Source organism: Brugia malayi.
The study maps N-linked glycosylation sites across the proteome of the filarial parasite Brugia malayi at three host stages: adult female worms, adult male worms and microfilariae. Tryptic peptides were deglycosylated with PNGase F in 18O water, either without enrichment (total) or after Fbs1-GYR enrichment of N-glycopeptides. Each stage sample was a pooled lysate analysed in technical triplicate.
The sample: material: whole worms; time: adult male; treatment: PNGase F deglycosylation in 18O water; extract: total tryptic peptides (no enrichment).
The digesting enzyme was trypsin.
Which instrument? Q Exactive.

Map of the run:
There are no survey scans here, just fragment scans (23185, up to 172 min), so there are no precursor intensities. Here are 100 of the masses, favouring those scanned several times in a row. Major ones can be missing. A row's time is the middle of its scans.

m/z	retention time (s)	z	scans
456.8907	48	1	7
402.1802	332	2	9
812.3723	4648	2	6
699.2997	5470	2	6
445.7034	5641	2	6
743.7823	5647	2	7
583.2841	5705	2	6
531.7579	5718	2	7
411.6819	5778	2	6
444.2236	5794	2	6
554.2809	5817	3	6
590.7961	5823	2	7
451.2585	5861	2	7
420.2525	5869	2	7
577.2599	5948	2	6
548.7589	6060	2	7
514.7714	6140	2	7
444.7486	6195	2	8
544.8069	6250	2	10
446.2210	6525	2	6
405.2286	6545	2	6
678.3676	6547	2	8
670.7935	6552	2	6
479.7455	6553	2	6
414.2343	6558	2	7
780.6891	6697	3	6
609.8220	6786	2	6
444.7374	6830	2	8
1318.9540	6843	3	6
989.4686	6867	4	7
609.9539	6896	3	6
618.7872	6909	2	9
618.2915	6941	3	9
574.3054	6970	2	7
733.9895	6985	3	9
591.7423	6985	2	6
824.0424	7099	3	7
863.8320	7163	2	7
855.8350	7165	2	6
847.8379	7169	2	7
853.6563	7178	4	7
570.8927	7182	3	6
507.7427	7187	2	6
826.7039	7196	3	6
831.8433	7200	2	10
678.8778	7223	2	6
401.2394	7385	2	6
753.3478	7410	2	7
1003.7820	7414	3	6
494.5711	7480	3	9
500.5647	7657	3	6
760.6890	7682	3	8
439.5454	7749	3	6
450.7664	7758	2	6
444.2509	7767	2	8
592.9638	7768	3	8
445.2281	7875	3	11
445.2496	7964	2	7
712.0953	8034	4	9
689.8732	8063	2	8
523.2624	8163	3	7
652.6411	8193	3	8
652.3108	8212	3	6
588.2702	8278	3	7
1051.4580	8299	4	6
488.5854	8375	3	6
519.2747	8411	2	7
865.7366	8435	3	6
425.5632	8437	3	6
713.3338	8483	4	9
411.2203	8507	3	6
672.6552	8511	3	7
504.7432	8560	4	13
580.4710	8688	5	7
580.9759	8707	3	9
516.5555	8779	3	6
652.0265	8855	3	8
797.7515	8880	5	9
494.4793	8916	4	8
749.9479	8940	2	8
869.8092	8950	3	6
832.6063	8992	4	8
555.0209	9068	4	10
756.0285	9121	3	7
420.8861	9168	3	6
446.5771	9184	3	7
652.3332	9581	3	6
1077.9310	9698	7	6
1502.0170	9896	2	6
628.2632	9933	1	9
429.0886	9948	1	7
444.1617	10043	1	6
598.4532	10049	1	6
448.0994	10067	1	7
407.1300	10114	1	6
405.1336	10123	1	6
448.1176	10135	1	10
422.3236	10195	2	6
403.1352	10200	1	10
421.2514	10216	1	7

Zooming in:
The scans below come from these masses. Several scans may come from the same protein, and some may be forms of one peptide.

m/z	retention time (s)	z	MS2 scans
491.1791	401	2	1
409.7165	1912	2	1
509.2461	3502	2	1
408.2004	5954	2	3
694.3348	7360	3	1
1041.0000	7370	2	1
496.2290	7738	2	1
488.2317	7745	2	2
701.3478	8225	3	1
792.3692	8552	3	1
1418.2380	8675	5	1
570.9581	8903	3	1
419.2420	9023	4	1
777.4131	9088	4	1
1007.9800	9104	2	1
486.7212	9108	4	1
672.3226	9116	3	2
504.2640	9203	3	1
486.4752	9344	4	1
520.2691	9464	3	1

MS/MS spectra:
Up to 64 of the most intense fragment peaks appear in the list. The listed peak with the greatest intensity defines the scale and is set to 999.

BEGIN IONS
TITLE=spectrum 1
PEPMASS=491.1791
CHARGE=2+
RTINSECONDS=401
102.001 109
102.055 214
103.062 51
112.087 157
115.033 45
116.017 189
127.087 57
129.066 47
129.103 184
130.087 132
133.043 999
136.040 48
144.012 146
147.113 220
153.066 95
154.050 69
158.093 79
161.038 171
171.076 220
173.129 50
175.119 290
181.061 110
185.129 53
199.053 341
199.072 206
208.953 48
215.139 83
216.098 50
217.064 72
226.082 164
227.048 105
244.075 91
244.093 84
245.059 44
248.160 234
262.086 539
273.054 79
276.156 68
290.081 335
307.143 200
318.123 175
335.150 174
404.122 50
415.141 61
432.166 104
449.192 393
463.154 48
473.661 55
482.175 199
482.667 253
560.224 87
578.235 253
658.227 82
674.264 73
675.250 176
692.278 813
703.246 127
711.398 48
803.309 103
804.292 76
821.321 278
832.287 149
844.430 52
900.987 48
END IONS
Putative peptide: C[Carbamidomethyl]ENENC[Carbamidomethyl]R - 99%
Explained peaks: imm(E) (102.055); imm(R-NH3) (112.087); a1 (133.043); y1-NH3 (158.093); y1 (175.119); internal EN-CO (216.098); internal EN-H2O (226.082); internal EN (244.093); a2 (262.086); b2 (290.081); y2-NH3 (318.123); y2 (335.150); b3 (404.122); y3-NH3 (432.166); y3 (449.192); prec-H2O++ (482.175); prec-NH3++ (482.667); y4-H2O (560.224); y4 (578.235); y5-H2O (674.264); y5-NH3 (675.250); y5 (692.278); y6-H2O (803.309); y6-NH3 (804.292); y6 (821.321)

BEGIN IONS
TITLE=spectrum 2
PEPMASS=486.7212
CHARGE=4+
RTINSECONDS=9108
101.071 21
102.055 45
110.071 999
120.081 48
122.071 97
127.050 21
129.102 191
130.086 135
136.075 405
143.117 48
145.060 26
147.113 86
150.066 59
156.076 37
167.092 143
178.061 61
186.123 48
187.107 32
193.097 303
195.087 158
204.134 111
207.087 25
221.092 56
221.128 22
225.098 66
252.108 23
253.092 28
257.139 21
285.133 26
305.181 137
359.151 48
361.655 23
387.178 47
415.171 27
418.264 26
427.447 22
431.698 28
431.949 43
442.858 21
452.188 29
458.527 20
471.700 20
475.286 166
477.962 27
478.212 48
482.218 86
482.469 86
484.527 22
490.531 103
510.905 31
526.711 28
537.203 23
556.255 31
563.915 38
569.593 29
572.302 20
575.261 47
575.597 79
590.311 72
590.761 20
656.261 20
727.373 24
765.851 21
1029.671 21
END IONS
Putative peptide: GYGHGGSESHTFHN[Deamidated]GLTGK - 99%
Explained peaks: imm(E) (102.055); imm(H) (110.071); imm(F) (120.081); internal GS-H2O (127.050); y1-H2O (129.102); y1-NH3 (130.086); imm(Y) (136.075); internal GS (145.060); y1 (147.113); internal GH-CO (167.092); y2-H2O (186.123); y2-NH3 (187.107); a2 (193.097); internal GH (195.087); y2 (204.134); internal SH-H2O (207.087); b2 (221.092); internal SH (225.098); internal GHG (252.108); internal HN[Deamidated] (253.092); internal FH-CO (257.139); internal FH (285.133); y3 (305.181); a4 (387.178); b4 (415.171); y4 (418.264); y17++++ (431.698); y17++++ isotope (431.949); b13+++ (452.188); y5 (475.286); prec-H2O++++ (482.218); prec-H2O++++ isotope (482.469); b14+++ (490.531); b11-H2O++ (526.711); y16+++ (556.255); y6-H2O (572.302); y17+++ (575.261); y17+++ isotope (575.597); y6 (590.311); y7 (727.373)

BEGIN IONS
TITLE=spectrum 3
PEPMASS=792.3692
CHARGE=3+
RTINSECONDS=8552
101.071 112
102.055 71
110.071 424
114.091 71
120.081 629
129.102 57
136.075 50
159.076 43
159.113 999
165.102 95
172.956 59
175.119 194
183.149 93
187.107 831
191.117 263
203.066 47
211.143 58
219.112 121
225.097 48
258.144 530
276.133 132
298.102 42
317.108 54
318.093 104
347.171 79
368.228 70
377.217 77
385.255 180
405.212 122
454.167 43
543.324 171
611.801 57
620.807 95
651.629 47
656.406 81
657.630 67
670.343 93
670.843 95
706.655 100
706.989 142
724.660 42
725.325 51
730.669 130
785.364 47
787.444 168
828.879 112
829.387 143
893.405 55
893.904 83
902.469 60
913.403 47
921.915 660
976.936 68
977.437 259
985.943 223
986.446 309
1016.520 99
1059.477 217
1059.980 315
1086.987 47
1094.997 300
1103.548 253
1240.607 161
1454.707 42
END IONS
Putative peptide: SVAFQGESDDVHSNDMLGTPIR - 99%
Explained peaks: imm(Q) (101.071); imm(E) (102.055); imm(H) (110.071); imm(F) (120.081); internal GT (159.076); a2 (159.113); y1 (175.119); internal PI-CO (183.149); b2 (187.107); internal AF-CO (191.117); internal SD (203.066); internal PI (211.143); internal AF (219.112); internal HS (225.097); b3 (258.144); internal FQ (276.133); internal SND (317.108); internal SDD (318.093); internal AFQ (347.171); y3-NH3 (368.228); a4 (377.217); y3 (385.255); b4 (405.212); internal HSND (454.167); y5 (543.324); y11-H2O++ (611.801); y11++ (620.807); y6 (656.406); y12++ (670.343); y12++ isotope (670.843); y19+++ (706.655); y19+++ isotope (706.989); y14++ (785.364); y7 (787.444); y15++ (828.879); y15++ isotope (829.387); y16++ (893.405); y16++ isotope (893.904); y8 (902.469); y17-NH3++ (913.403); y17++ (921.915); y18-H2O++ (976.936); y18-NH3++ (977.437); y18++ (985.943); y18++ isotope (986.446); y9 (1016.520); y19++ (1059.477); y19++ isotope (1059.980); y20++ (1094.997); y10 (1103.548); y11 (1240.607); y13 (1454.707)

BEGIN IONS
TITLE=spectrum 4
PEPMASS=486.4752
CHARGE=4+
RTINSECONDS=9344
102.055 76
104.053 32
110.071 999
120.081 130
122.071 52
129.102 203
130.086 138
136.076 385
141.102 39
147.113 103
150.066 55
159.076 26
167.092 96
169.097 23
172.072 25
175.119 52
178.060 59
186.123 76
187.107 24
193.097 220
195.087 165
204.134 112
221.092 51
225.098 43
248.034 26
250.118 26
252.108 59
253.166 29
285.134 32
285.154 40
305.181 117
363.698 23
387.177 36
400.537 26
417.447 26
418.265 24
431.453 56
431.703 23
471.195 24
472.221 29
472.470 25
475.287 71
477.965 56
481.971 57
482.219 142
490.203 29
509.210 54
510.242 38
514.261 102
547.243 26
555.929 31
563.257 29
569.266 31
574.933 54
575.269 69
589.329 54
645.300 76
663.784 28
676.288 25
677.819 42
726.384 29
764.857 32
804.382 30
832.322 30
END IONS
Relative to scan 2, the neutral mass is about 0.98 Da lighter. Recurring here: scan 2's b2, y1, y2, y3, y4 and y5. Shifted by that mass, divided by the ion's charge: scan 2's b14+++ to 490.203, y6 to 589.329, y7 to 726.384, y16+++ to 555.929, y17+++ to 574.933.
Putative peptide: GYGHGGSESHTFHNGLTGK - 99%
Explained peaks: imm(E) (102.055); imm(H) (110.071); imm(F) (120.081); y1-H2O (129.102); y1-NH3 (130.086); imm(Y) (136.076); y1 (147.113); internal TG (159.076); internal GH-CO (167.092); internal NG (172.072); y2-H2O (186.123); y2-NH3 (187.107); a2 (193.097); internal GH (195.087); y2 (204.134); b2 (221.092); internal SH (225.098); a3 (250.118); internal HN (252.108); internal FH (285.134); internal NGL (285.154); y3 (305.181); y7++ (363.698); y4 (418.265); y17++++ (431.453); y17++++ isotope (431.703); y13+++ (472.221); y5 (475.287); prec-H2O++++ (481.971); prec-NH3++++ (482.219); b14+++ (490.203); b15+++ (509.210); y15+++ (510.242); y16+++ (555.929); y17+++ (574.933); y17+++ isotope (575.269); y6 (589.329); y7 (726.384); y15++ (764.857); b9 (832.322)

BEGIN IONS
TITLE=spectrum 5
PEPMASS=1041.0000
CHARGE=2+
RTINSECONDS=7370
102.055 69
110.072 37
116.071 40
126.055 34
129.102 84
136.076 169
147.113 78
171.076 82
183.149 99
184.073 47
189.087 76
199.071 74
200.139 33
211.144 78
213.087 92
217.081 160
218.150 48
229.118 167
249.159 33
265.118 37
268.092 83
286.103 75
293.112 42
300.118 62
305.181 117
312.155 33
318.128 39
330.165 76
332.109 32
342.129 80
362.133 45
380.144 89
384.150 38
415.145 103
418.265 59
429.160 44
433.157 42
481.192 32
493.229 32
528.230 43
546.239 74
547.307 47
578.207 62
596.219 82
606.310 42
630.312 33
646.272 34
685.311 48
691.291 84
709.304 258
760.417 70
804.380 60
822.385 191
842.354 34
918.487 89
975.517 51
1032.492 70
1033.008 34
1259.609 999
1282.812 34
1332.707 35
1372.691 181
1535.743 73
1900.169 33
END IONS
Putative peptide: IDTSEYLPDESAGGVELSAK - 99%
Explained peaks: imm(E) (102.055); y1-H2O (129.102); imm(Y) (136.076); y1 (147.113); internal TS-H2O (171.076); internal LP-CO (183.149); internal TS (189.087); internal DT-H2O (199.071); y2-H2O (200.139); internal LP (211.144); internal PD (213.087); internal DT (217.081); y2 (218.150); b2 (229.118); internal EY-CO (265.118); internal EY (293.112); internal TSE-H2O (300.118); y3 (305.181); b3-H2O (312.155); internal TSE (318.128); b3 (330.165); internal DES (332.109); internal PDE (342.129); internal SEY-H2O (362.133); internal SEY (380.144); y4 (418.265); internal PDES (429.160); internal DTSE (433.157); internal TSEY (481.192); internal SEYL (493.229); b5-H2O (528.230); b5 (546.239); y5 (547.307); y13++ (630.312); b6-H2O (691.291); b6 (709.304); y8 (760.417); b7-H2O (804.380); b7 (822.385); y10 (918.487); prec-NH3++ (1032.492); y13 (1259.609); y14 (1372.691); y15 (1535.743)

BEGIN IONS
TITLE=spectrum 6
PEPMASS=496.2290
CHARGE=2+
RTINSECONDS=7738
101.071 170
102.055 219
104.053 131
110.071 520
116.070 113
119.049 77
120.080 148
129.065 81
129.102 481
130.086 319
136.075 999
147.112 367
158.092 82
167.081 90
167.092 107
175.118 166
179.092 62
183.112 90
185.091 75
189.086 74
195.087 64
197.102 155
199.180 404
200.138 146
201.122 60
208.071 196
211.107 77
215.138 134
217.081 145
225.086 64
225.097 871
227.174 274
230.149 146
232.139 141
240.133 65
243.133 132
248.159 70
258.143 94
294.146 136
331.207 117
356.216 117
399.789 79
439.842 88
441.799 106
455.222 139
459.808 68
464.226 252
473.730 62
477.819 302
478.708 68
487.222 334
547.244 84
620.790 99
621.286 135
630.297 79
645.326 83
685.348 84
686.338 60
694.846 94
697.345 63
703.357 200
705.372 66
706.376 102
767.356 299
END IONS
Putative peptide: SHSTDGLM[Oxidation]K - 90%
Explained peaks: imm(M) (104.053); imm(H) (110.071); y1-H2O (129.102); y1-NH3 (130.086); y1 (147.112); a2 (197.102); b2 (225.097); y2-CH4SO (230.149); y2 (294.146); prec-H2O++ (487.222); y7 (767.356)

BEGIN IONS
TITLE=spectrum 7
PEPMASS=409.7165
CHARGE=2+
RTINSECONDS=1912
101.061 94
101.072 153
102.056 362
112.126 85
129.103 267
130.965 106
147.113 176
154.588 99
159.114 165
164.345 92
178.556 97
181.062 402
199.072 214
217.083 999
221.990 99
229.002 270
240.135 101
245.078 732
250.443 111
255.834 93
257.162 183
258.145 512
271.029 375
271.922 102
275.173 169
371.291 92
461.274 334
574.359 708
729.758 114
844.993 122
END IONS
Putative peptide: DELSVQK - 75%
Explained peaks: imm(Q) (101.072); imm(E) (102.056); y1-H2O (129.103); y1 (147.113); a2 (217.083); b2 (245.078); y2-H2O (257.162); y2-NH3 (258.145); y2 (275.173); y4 (461.274); y5 (574.359)

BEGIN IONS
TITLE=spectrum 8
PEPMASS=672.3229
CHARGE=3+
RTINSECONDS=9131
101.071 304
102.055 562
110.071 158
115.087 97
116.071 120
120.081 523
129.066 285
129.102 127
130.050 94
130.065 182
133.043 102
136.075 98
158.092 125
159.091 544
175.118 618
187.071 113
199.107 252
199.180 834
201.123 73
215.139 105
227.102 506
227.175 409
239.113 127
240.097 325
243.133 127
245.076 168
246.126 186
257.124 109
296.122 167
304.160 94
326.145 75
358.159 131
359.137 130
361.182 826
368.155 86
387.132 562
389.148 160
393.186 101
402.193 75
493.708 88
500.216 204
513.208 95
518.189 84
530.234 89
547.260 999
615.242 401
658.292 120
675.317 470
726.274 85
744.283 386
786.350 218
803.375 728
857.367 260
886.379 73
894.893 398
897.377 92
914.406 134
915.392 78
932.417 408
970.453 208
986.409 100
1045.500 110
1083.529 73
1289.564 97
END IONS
Putative peptide: LLPEC[Carbamidomethyl]LDELEQQWGER - 99%
Explained peaks: imm(Q) (101.071); imm(E) (102.055); imm(C(cam)) (133.043); y1-NH3 (158.092); imm(W) (159.091); y1 (175.118); internal GE (187.071); internal PE-CO (199.107); a2 (199.180); internal EL-CO (215.139); internal PE (227.102); b2 (227.175); internal EL (243.133); internal DE (245.076); internal QQ (257.124); y2 (304.160); internal LDE (358.159); y3 (361.182); internal PEC[Carbamidomethyl] (387.132); internal C[Carbamidomethyl]LD (389.148); y6-H2O++ (393.186); y6++ (402.193); internal LPEC[Carbamidomethyl] (500.216); internal EC[Carbamidomethyl]LD (518.189); y4-NH3 (530.234); y4 (547.260); internal PEC[Carbamidomethyl]LD (615.242); y5-NH3 (658.292); y5 (675.317); internal PEC[Carbamidomethyl]LDE (744.283); y6-NH3 (786.350); y6 (803.375); y14-NH3++ (886.379); y14++ (894.893); y7-H2O (914.406); y7-NH3 (915.392); y7 (932.417); b8 (970.453); y8 (1045.500); b9 (1083.529); y10 (1289.564)

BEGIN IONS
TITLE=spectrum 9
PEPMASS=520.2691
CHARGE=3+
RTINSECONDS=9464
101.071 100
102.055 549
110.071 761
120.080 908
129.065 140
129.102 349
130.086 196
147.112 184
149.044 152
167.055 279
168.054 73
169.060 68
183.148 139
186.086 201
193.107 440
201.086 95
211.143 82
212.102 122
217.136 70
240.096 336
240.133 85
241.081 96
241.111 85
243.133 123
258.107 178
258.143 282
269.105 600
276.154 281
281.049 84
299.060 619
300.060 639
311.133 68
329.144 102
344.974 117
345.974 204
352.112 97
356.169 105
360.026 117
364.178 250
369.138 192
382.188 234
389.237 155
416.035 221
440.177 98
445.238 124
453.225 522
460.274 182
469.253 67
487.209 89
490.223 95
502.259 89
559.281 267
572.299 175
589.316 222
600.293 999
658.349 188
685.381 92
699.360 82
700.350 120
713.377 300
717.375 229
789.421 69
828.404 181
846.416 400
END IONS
Putative peptide: HMIAFIEQEAIEK - 99%
Explained peaks: imm(Q) (101.071); imm(E) (102.055); imm(H) (110.071); imm(F) (120.080); y1-H2O (129.102); y1-NH3 (130.086); y1 (147.112); internal EA (201.086); internal EQ-H2O (240.096); a2 (241.111); internal IE (243.133); internal EQ (258.107); y2-H2O (258.143); b2 (269.105); y2 (276.154); internal QEA-H2O (311.133); internal QEA (329.144); b3-H2O (364.178); b3 (382.188); y3 (389.237); b4 (453.225); y4 (460.274); a5 (572.299); y5 (589.316); b5 (600.293); a6 (685.381); y6-H2O (699.360); y6-NH3 (700.350); b6 (713.377); y6 (717.375); y7-H2O (828.404); y7 (846.416)

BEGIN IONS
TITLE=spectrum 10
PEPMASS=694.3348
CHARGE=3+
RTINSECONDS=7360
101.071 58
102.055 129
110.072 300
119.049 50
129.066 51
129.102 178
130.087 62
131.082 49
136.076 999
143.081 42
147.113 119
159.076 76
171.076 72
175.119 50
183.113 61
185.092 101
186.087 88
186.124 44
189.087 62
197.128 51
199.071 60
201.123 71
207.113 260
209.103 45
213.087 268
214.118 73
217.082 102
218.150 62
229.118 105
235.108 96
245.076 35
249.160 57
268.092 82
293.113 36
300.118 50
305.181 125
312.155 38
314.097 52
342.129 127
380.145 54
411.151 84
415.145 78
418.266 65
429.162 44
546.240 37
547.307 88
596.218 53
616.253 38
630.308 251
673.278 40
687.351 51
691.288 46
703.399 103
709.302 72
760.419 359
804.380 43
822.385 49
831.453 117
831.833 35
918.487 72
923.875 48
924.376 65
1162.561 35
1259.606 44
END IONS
Same neutral mass as scan 5, at another charge and at about the same time. Recurring here: that scan's y2, y3, y4, y5, y8, y10, y13 and y13++.
Putative peptide: IDTSEYLPDESAGGVELSAK - 99%
Explained peaks: internal AG-CO (101.071); imm(E) (102.055); internal AG (129.066); y1-H2O (129.102); y1-NH3 (130.087); internal SA-CO (131.082); imm(Y) (136.076); y1 (147.113); internal SA (159.076); internal TS-H2O (171.076); internal PD-CO (185.092); internal AGG (186.087); internal TS (189.087); internal DT-H2O (199.071); a2 (201.123); internal PD (213.087); internal GGV (214.118); internal DT (217.082); y2 (218.150); b2 (229.118); internal DE (245.076); internal EY (293.113); y3 (305.181); b3-H2O (312.155); internal PDE (342.129); internal SEY (380.145); y4 (418.266); internal PDES (429.162); b5 (546.240); y5 (547.307); y13++ (630.308); b6-H2O (691.288); y7 (703.399); b6 (709.302); y8 (760.419); b7-H2O (804.380); b7 (822.385); y9 (831.453); y10 (918.487); y12 (1162.561); y13 (1259.606)

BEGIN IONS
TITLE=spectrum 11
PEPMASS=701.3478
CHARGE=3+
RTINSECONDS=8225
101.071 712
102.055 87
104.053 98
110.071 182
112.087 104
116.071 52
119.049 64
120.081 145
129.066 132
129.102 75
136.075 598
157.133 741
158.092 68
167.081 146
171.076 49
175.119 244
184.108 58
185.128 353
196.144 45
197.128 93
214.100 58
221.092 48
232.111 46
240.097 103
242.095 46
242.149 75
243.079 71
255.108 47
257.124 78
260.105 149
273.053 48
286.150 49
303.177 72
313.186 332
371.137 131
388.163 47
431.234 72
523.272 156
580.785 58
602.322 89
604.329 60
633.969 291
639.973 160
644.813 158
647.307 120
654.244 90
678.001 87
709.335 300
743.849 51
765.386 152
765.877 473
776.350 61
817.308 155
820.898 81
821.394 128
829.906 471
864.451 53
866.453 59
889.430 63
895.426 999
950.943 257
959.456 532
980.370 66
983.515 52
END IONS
Putative peptide: ALQMQIEQDRLESEQQR - 99%
Explained peaks: imm(Q) (101.071); imm(E) (102.055); imm(M) (104.053); imm(R-NH3) (112.087); a2 (157.133); y1-NH3 (158.092); y1 (175.119); b2 (185.128); internal QM-CO (232.111); internal LQ (242.149); internal QQ (257.124); internal QM (260.105); y2-NH3 (286.150); y2 (303.177); b3 (313.186); internal QMQ (388.163); y3 (431.234); y8++ (523.272); y9++ (580.785); y15+++ (639.973); y10++ (644.813); y5 (647.307); y11++ (709.335); y12++ (765.877); y6 (776.350); y13-H2O++ (820.898); y13-NH3++ (821.394); y13++ (829.906); y7 (889.430); y14++ (895.426); y15-NH3++ (950.943); y15++ (959.456)
Likely also present: HSEANDYYQQVYGLEQR, 3+, precursor 700.65. Ions: y5 (602.322); b6 (654.244); y6 (765.386); b7 (817.308); y7 (864.451); b8 (980.370)

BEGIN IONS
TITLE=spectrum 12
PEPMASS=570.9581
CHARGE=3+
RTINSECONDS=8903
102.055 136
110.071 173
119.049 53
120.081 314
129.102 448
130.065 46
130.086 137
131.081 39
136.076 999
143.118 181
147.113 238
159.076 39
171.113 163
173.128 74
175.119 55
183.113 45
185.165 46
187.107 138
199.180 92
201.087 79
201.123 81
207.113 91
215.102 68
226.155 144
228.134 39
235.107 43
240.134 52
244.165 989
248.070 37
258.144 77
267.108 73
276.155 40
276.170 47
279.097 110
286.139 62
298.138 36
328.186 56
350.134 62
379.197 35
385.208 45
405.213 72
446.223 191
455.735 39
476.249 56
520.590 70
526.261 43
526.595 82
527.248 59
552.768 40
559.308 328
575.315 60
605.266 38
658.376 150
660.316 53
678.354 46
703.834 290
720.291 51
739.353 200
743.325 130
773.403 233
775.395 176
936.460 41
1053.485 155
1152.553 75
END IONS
Putative peptide: FKEVAEAYDVLSDPK - 98%
Explained peaks: imm(E) (102.055); imm(F) (120.081); y1-H2O (129.102); y1-NH3 (130.086); imm(Y) (136.076); internal VA-CO (143.118); y1 (147.113); internal VA (171.113); internal LS-CO (173.128); internal LS-H2O (183.113); internal AE (201.087); internal LS (201.123); internal AY-CO (207.113); y4-NH3++ (215.102); y2-H2O (226.155); internal AY (235.107); internal KE-H2O (240.134); y2 (244.165); internal KE (258.144); b2 (276.170); internal YD (279.097); internal DVL (328.186); internal AYD (350.134); b7-H2O++ (379.197); b3 (405.213); y4 (446.223); b9++ (527.248); y5 (559.308); b5 (575.315); y6 (658.376); y7 (773.403); b7 (775.395); y8 (936.460); b9 (1053.485); b10 (1152.553)

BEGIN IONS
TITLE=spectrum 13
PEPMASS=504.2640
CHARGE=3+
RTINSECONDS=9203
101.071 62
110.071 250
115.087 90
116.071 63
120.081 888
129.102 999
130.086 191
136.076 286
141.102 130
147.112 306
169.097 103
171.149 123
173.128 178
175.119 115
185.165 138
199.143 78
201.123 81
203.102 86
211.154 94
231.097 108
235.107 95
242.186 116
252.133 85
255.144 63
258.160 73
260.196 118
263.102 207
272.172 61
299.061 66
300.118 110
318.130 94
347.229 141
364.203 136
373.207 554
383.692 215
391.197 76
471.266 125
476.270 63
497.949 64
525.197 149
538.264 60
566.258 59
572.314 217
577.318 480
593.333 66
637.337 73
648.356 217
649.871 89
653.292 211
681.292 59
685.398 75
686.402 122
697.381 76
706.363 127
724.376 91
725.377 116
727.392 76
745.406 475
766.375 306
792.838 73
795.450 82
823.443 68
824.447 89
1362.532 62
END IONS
Putative peptide: IKFDFDPATESLK - 99%
Explained peaks: imm(F) (120.081); y1-H2O (129.102); y1-NH3 (130.086); internal PA-CO (141.102); y1 (147.112); internal PA (169.097); internal SL-CO (173.128); internal SL (201.123); internal TE-CO (203.102); internal TE (231.097); internal FD-CO (235.107); b2 (242.186); y2 (260.196); internal FD (263.102); internal TES-H2O (300.118); internal TES (318.130); y3 (347.229); y7-H2O++ (364.203); y7++ (373.207); b6++ (383.692); internal KFD (391.197); y4 (476.270); internal FDFD (525.197); internal KFDF (538.264); y5 (577.318); y6 (648.356); y7-H2O (727.392); y7 (745.406); b6 (766.375)

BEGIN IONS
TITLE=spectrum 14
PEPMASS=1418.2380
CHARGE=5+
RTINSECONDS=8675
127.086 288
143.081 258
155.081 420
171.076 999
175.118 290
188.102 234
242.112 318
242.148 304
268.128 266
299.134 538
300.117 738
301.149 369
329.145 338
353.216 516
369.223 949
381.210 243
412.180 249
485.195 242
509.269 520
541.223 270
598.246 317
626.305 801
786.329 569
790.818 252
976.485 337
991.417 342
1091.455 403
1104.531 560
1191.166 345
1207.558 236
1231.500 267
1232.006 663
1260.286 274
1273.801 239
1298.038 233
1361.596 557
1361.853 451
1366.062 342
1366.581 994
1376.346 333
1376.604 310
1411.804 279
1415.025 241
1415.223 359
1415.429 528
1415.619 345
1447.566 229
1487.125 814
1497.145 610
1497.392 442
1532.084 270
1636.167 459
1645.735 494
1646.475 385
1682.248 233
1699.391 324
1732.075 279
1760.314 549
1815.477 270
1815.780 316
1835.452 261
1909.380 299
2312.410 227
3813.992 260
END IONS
Putative peptide: unknown

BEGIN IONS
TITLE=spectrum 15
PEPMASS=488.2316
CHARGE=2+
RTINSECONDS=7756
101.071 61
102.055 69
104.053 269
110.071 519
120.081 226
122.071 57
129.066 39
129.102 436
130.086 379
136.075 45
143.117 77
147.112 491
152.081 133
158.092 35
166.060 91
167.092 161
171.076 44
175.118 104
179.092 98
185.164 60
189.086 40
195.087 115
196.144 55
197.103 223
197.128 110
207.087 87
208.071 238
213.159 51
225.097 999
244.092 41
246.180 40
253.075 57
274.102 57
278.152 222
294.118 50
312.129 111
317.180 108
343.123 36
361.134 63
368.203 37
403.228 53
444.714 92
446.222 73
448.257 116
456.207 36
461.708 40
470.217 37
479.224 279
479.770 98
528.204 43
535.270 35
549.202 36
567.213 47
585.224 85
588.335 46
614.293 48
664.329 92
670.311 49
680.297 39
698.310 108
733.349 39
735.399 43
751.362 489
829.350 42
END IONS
Compared with scan 6, the neutral mass is about 15.99 Da lighter. Shared peaks include that scan's b2 and y1. Moved by the same mass: scan 6's y2 to 278.152, y7 to 751.362.
Putative peptide: SHSTDGLMK - 99%
Explained peaks: imm(M) (104.053); imm(H) (110.071); y1-H2O (129.102); y1-NH3 (130.086); y1 (147.112); internal ST-H2O (171.076); internal ST (189.086); a2 (197.103); b2-H2O (207.087); b2 (225.097); internal TDG (274.102); y2 (278.152); b3-H2O (294.118); b3 (312.129); internal STDG (361.134); y8++ (444.714); y4 (448.257); prec-H2O++ (479.224); b5 (528.204); b6-H2O (567.213); b6 (585.224); y6 (664.329); a7 (670.311); b7-H2O (680.297); b7 (698.310); y7-H2O (733.349); y7 (751.362); b8 (829.350)

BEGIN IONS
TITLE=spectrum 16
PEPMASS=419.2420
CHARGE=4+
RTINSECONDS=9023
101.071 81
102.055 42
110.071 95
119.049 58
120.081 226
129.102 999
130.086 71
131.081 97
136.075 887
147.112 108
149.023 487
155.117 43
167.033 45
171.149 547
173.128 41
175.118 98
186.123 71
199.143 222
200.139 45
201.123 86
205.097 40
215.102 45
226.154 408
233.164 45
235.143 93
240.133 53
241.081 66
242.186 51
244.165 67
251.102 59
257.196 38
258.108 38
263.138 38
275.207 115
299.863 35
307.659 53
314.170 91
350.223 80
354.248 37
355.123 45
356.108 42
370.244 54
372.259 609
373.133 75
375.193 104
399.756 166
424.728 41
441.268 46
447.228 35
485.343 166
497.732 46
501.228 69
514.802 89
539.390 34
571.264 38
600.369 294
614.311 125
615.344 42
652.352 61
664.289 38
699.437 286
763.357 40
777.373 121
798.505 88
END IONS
Putative peptide: LKQEDYVVVDIPKK - 99%
Explained peaks: imm(Q) (101.071); imm(E) (102.055); y1-H2O (129.102); y1-NH3 (130.086); imm(Y) (136.075); y1 (147.112); b2 (242.186); y2-H2O (257.196); y2 (275.207); y8+++ (299.863); b5++ (307.659); internal VVD (314.170); y6++ (350.223); y3-H2O (354.248); internal QED-H2O (355.123); b3 (370.244); y3 (372.259); internal QED (373.133); y7++ (399.756); y4 (485.343); internal KQED (501.228); y5 (600.369); b5 (614.311); y6 (699.437); b6 (777.373); y7 (798.505)

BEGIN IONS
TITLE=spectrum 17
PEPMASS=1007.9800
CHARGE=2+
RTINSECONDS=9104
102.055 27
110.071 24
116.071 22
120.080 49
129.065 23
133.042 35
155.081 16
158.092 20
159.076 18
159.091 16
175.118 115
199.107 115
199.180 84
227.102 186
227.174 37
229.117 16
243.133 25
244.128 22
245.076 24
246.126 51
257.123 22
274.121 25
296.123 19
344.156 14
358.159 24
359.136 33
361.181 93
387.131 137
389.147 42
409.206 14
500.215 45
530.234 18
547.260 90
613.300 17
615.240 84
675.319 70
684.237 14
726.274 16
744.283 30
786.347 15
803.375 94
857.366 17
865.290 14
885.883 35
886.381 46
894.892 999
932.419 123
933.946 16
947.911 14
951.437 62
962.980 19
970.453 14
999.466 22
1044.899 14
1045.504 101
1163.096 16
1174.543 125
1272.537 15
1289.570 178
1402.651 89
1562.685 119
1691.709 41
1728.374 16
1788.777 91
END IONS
Same neutral mass as scan 8, in a different charge state and at about the same time. The peaks in common include scan 8's y3, y4, y5, y6, y7, y8, y10 and y14++.
Putative peptide: LLPEC[Carbamidomethyl]LDELEQQWGER - 99%
Explained peaks: imm(E) (102.055); imm(C(cam)) (133.042); y1-NH3 (158.092); imm(W) (159.091); y1 (175.118); internal PE-CO (199.107); a2 (199.180); internal PE (227.102); b2 (227.174); internal LD (229.117); internal EL (243.133); internal DE (245.076); internal C[Carbamidomethyl]L-CO (246.126); internal QQ (257.123); internal C[Carbamidomethyl]L (274.121); y3-NH3 (344.156); internal LDE (358.159); y3 (361.181); internal PEC[Carbamidomethyl] (387.131); internal C[Carbamidomethyl]LD (389.147); internal LPEC[Carbamidomethyl] (500.215); y4-NH3 (530.234); y4 (547.260); b5 (613.300); internal PEC[Carbamidomethyl]LD (615.240); y5 (675.319); internal PEC[Carbamidomethyl]LDE (744.283); y6-NH3 (786.347); y6 (803.375); y14-H2O++ (885.883); y14-NH3++ (886.381); y14++ (894.892); y7 (932.419); y15++ (951.437); b8 (970.453); prec-NH3++ (999.466); y8 (1045.504); y9 (1174.543); y10-NH3 (1272.537); y10 (1289.570); y11 (1402.651); y12 (1562.685); y14 (1788.777)

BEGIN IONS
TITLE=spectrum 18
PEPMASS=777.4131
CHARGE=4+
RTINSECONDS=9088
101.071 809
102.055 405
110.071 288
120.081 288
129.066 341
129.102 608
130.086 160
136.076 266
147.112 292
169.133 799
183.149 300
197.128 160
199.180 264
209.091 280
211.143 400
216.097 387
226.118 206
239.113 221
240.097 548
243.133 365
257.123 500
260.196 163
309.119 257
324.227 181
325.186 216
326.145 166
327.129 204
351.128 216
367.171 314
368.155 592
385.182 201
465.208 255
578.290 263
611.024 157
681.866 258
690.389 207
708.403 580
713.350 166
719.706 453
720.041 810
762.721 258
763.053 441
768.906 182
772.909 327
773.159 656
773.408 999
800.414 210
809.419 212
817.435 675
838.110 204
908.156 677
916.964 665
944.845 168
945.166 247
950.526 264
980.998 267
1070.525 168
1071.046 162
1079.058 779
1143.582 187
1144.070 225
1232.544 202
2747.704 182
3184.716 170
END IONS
Putative peptide: QQQPLLLEPVQSQVTDDKNKPSSGQTIK - 90%
Explained peaks: a1 (101.071); imm(E) (102.055); y1-H2O (129.102); y1-NH3 (130.086); y1 (147.112); internal PV-CO (169.133); internal PL-CO (183.149); internal PV (197.128); internal PL (211.143); internal QS (216.097); internal QP (226.118); b2-H2O (239.113); b2-NH3 (240.097); internal LE (243.133); b2 (257.123); y2 (260.196); internal PLL (324.227); internal PVQ (325.186); b3-H2O (367.171); b3-NH3 (368.155); b3 (385.182); b4-NH3 (465.208); b5-NH3 (578.290); b6-H2O (690.389); b6 (708.403); y20+++ (719.706); y20+++ isotope (720.041); y21+++ (762.721); y21+++ isotope (763.053); prec-H2O++++ (772.909); prec-NH3++++ (773.159); prec-NH3++++ isotope (773.408); y22+++ (800.414); y15++ (809.419); y8 (817.435); y23+++ (838.110); y25+++ (908.156); y17++ (916.964); b8 (950.526); y18++ (980.998); y20++ (1079.058); y21++ (1143.582)

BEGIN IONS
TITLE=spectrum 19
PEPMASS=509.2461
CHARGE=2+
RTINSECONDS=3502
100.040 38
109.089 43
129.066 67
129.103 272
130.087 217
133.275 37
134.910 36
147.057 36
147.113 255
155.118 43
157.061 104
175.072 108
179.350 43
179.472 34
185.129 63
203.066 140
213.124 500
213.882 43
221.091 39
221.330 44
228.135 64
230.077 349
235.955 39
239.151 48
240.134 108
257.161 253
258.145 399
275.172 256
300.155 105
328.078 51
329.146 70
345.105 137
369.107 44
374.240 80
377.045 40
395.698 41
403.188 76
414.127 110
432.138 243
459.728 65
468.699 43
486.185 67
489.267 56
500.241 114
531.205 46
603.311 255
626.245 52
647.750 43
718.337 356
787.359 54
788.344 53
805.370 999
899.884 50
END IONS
Putative peptide: [Acetyl]-GLSDNDVQK - 99%
Explained peaks: b1 (100.040); y1-H2O (129.103); y1-NH3 (130.087); y1 (147.113); internal SD-CO (175.072); a2 (185.129); internal SD (203.066); b2 (213.124); internal VQ (228.135); internal DN (230.077); y2-H2O (257.161); y2-NH3 (258.145); y2 (275.172); b3 (300.155); internal NDV (329.146); internal DND (345.105); y3 (374.240); y7++ (403.188); internal SDND (432.138); y8++ (459.728); y4 (489.267); prec-H2O++ (500.241); y5 (603.311); b6-H2O (626.245); y6 (718.337); y7-H2O (787.359); y7-NH3 (788.344); y7 (805.370)

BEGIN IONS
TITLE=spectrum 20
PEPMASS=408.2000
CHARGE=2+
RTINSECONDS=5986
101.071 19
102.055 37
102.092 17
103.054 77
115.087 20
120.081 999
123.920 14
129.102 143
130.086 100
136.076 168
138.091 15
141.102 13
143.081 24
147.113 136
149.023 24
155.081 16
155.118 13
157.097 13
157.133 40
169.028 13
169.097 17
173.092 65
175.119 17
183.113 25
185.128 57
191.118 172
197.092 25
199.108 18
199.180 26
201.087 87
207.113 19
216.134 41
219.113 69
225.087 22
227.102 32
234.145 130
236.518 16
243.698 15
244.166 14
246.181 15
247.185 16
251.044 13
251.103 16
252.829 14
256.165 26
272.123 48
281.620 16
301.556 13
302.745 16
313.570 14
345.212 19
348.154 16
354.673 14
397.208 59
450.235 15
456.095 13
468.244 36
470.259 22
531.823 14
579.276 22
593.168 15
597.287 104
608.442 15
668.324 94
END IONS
Putative peptide: FAEAYSK - 99%
Explained peaks: imm(E) (102.055); imm(F) (120.081); y1-H2O (129.102); y1-NH3 (130.086); imm(Y) (136.076); y1 (147.113); internal AE-CO (173.092); a2 (191.118); internal AE (201.087); y2-H2O (216.134); b2 (219.113); y2 (234.145); internal YS (251.103); internal AEA (272.123); b3 (348.154); y3 (397.208); y4-H2O (450.235); y4 (468.244); y5-H2O (579.276); y5 (597.287); y6 (668.324)

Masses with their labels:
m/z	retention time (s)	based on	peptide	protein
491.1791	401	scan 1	C[Carbamidomethyl]ENENC[Carbamidomethyl]R	Bma-exc-9
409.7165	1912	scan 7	DELSVQK (uncertain)	bma-vha-8, if the peptide is right
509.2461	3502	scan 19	[Acetyl]-GLSDNDVQK	bma-vha-8
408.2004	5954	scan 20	FAEAYSK	bma-cts-1
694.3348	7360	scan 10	IDTSEYLPDESAGGVELSAK	bma-vha-8
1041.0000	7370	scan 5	IDTSEYLPDESAGGVELSAK	bma-vha-8
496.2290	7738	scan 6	SHSTDGLM[Oxidation]K	bma-cts-1
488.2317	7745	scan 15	SHSTDGLMK	bma-cts-1
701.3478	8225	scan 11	ALQMQIEQDRLESEQQR	Uncharacterized protein (A0A4E9F1H1)
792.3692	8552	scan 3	SVAFQGESDDVHSNDMLGTPIR	Uncharacterized protein (A0A4E9F1H1)
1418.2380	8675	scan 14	unlabelled	-
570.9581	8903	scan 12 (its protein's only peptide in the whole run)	FKEVAEAYDVLSDPK	Bma-dnj-13 (rests on one peptide)
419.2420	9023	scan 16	LKQEDYVVVDIPKK	bma-mev-1
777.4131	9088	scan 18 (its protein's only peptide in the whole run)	QQQPLLLEPVQSQVTDDKNKPSSGQTIK	Bm2216 (A0A0K0J4Z3) (rests on one peptide)
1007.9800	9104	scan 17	LLPEC[Carbamidomethyl]LDELEQQWGER	bma-vha-8
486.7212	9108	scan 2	GYGHGGSESHTFHN[Deamidated]GLTGK	Bma-exc-9
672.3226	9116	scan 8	LLPEC[Carbamidomethyl]LDELEQQWGER	bma-vha-8
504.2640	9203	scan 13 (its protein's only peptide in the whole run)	IKFDFDPATESLK	Bm3963, isoform a (A0A0I9R2V8) (rests on one peptide)
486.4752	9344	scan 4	GYGHGGSESHTFHNGLTGK	Bma-exc-9
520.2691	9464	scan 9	HMIAFIEQEAIEK	bma-vha-8

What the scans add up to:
- Scans 1, 2 and 4: 2 peptides of Cysteine-rich protein 1 (Bma-exc-9, A0A0J9Y7X0). These scans cover residues 31-37 and 66-84 of its 86 residues.
- Scans 3 and 11: 2 peptides of Uncharacterized protein (Bm8094, A0A4E9F1H1). These scans cover residues 525-541 and 714-735 of its 743 residues.
- Scans 5, 8, 9, 10, 17 and 19: 4 peptides of V-type proton ATPase subunit E (bma-vha-8, A0A1U7F175). These scans cover residues 2-10, 14-26, 147-162 and 167-186 of its 226 residues. Scan 7 may belong here too.
- Scans 6, 15 and 20: 2 peptides of Citrate synthase (bma-cts-1, A0A0H5S3C9). These scans cover residues 235-241 and 505-513 of its 518 residues.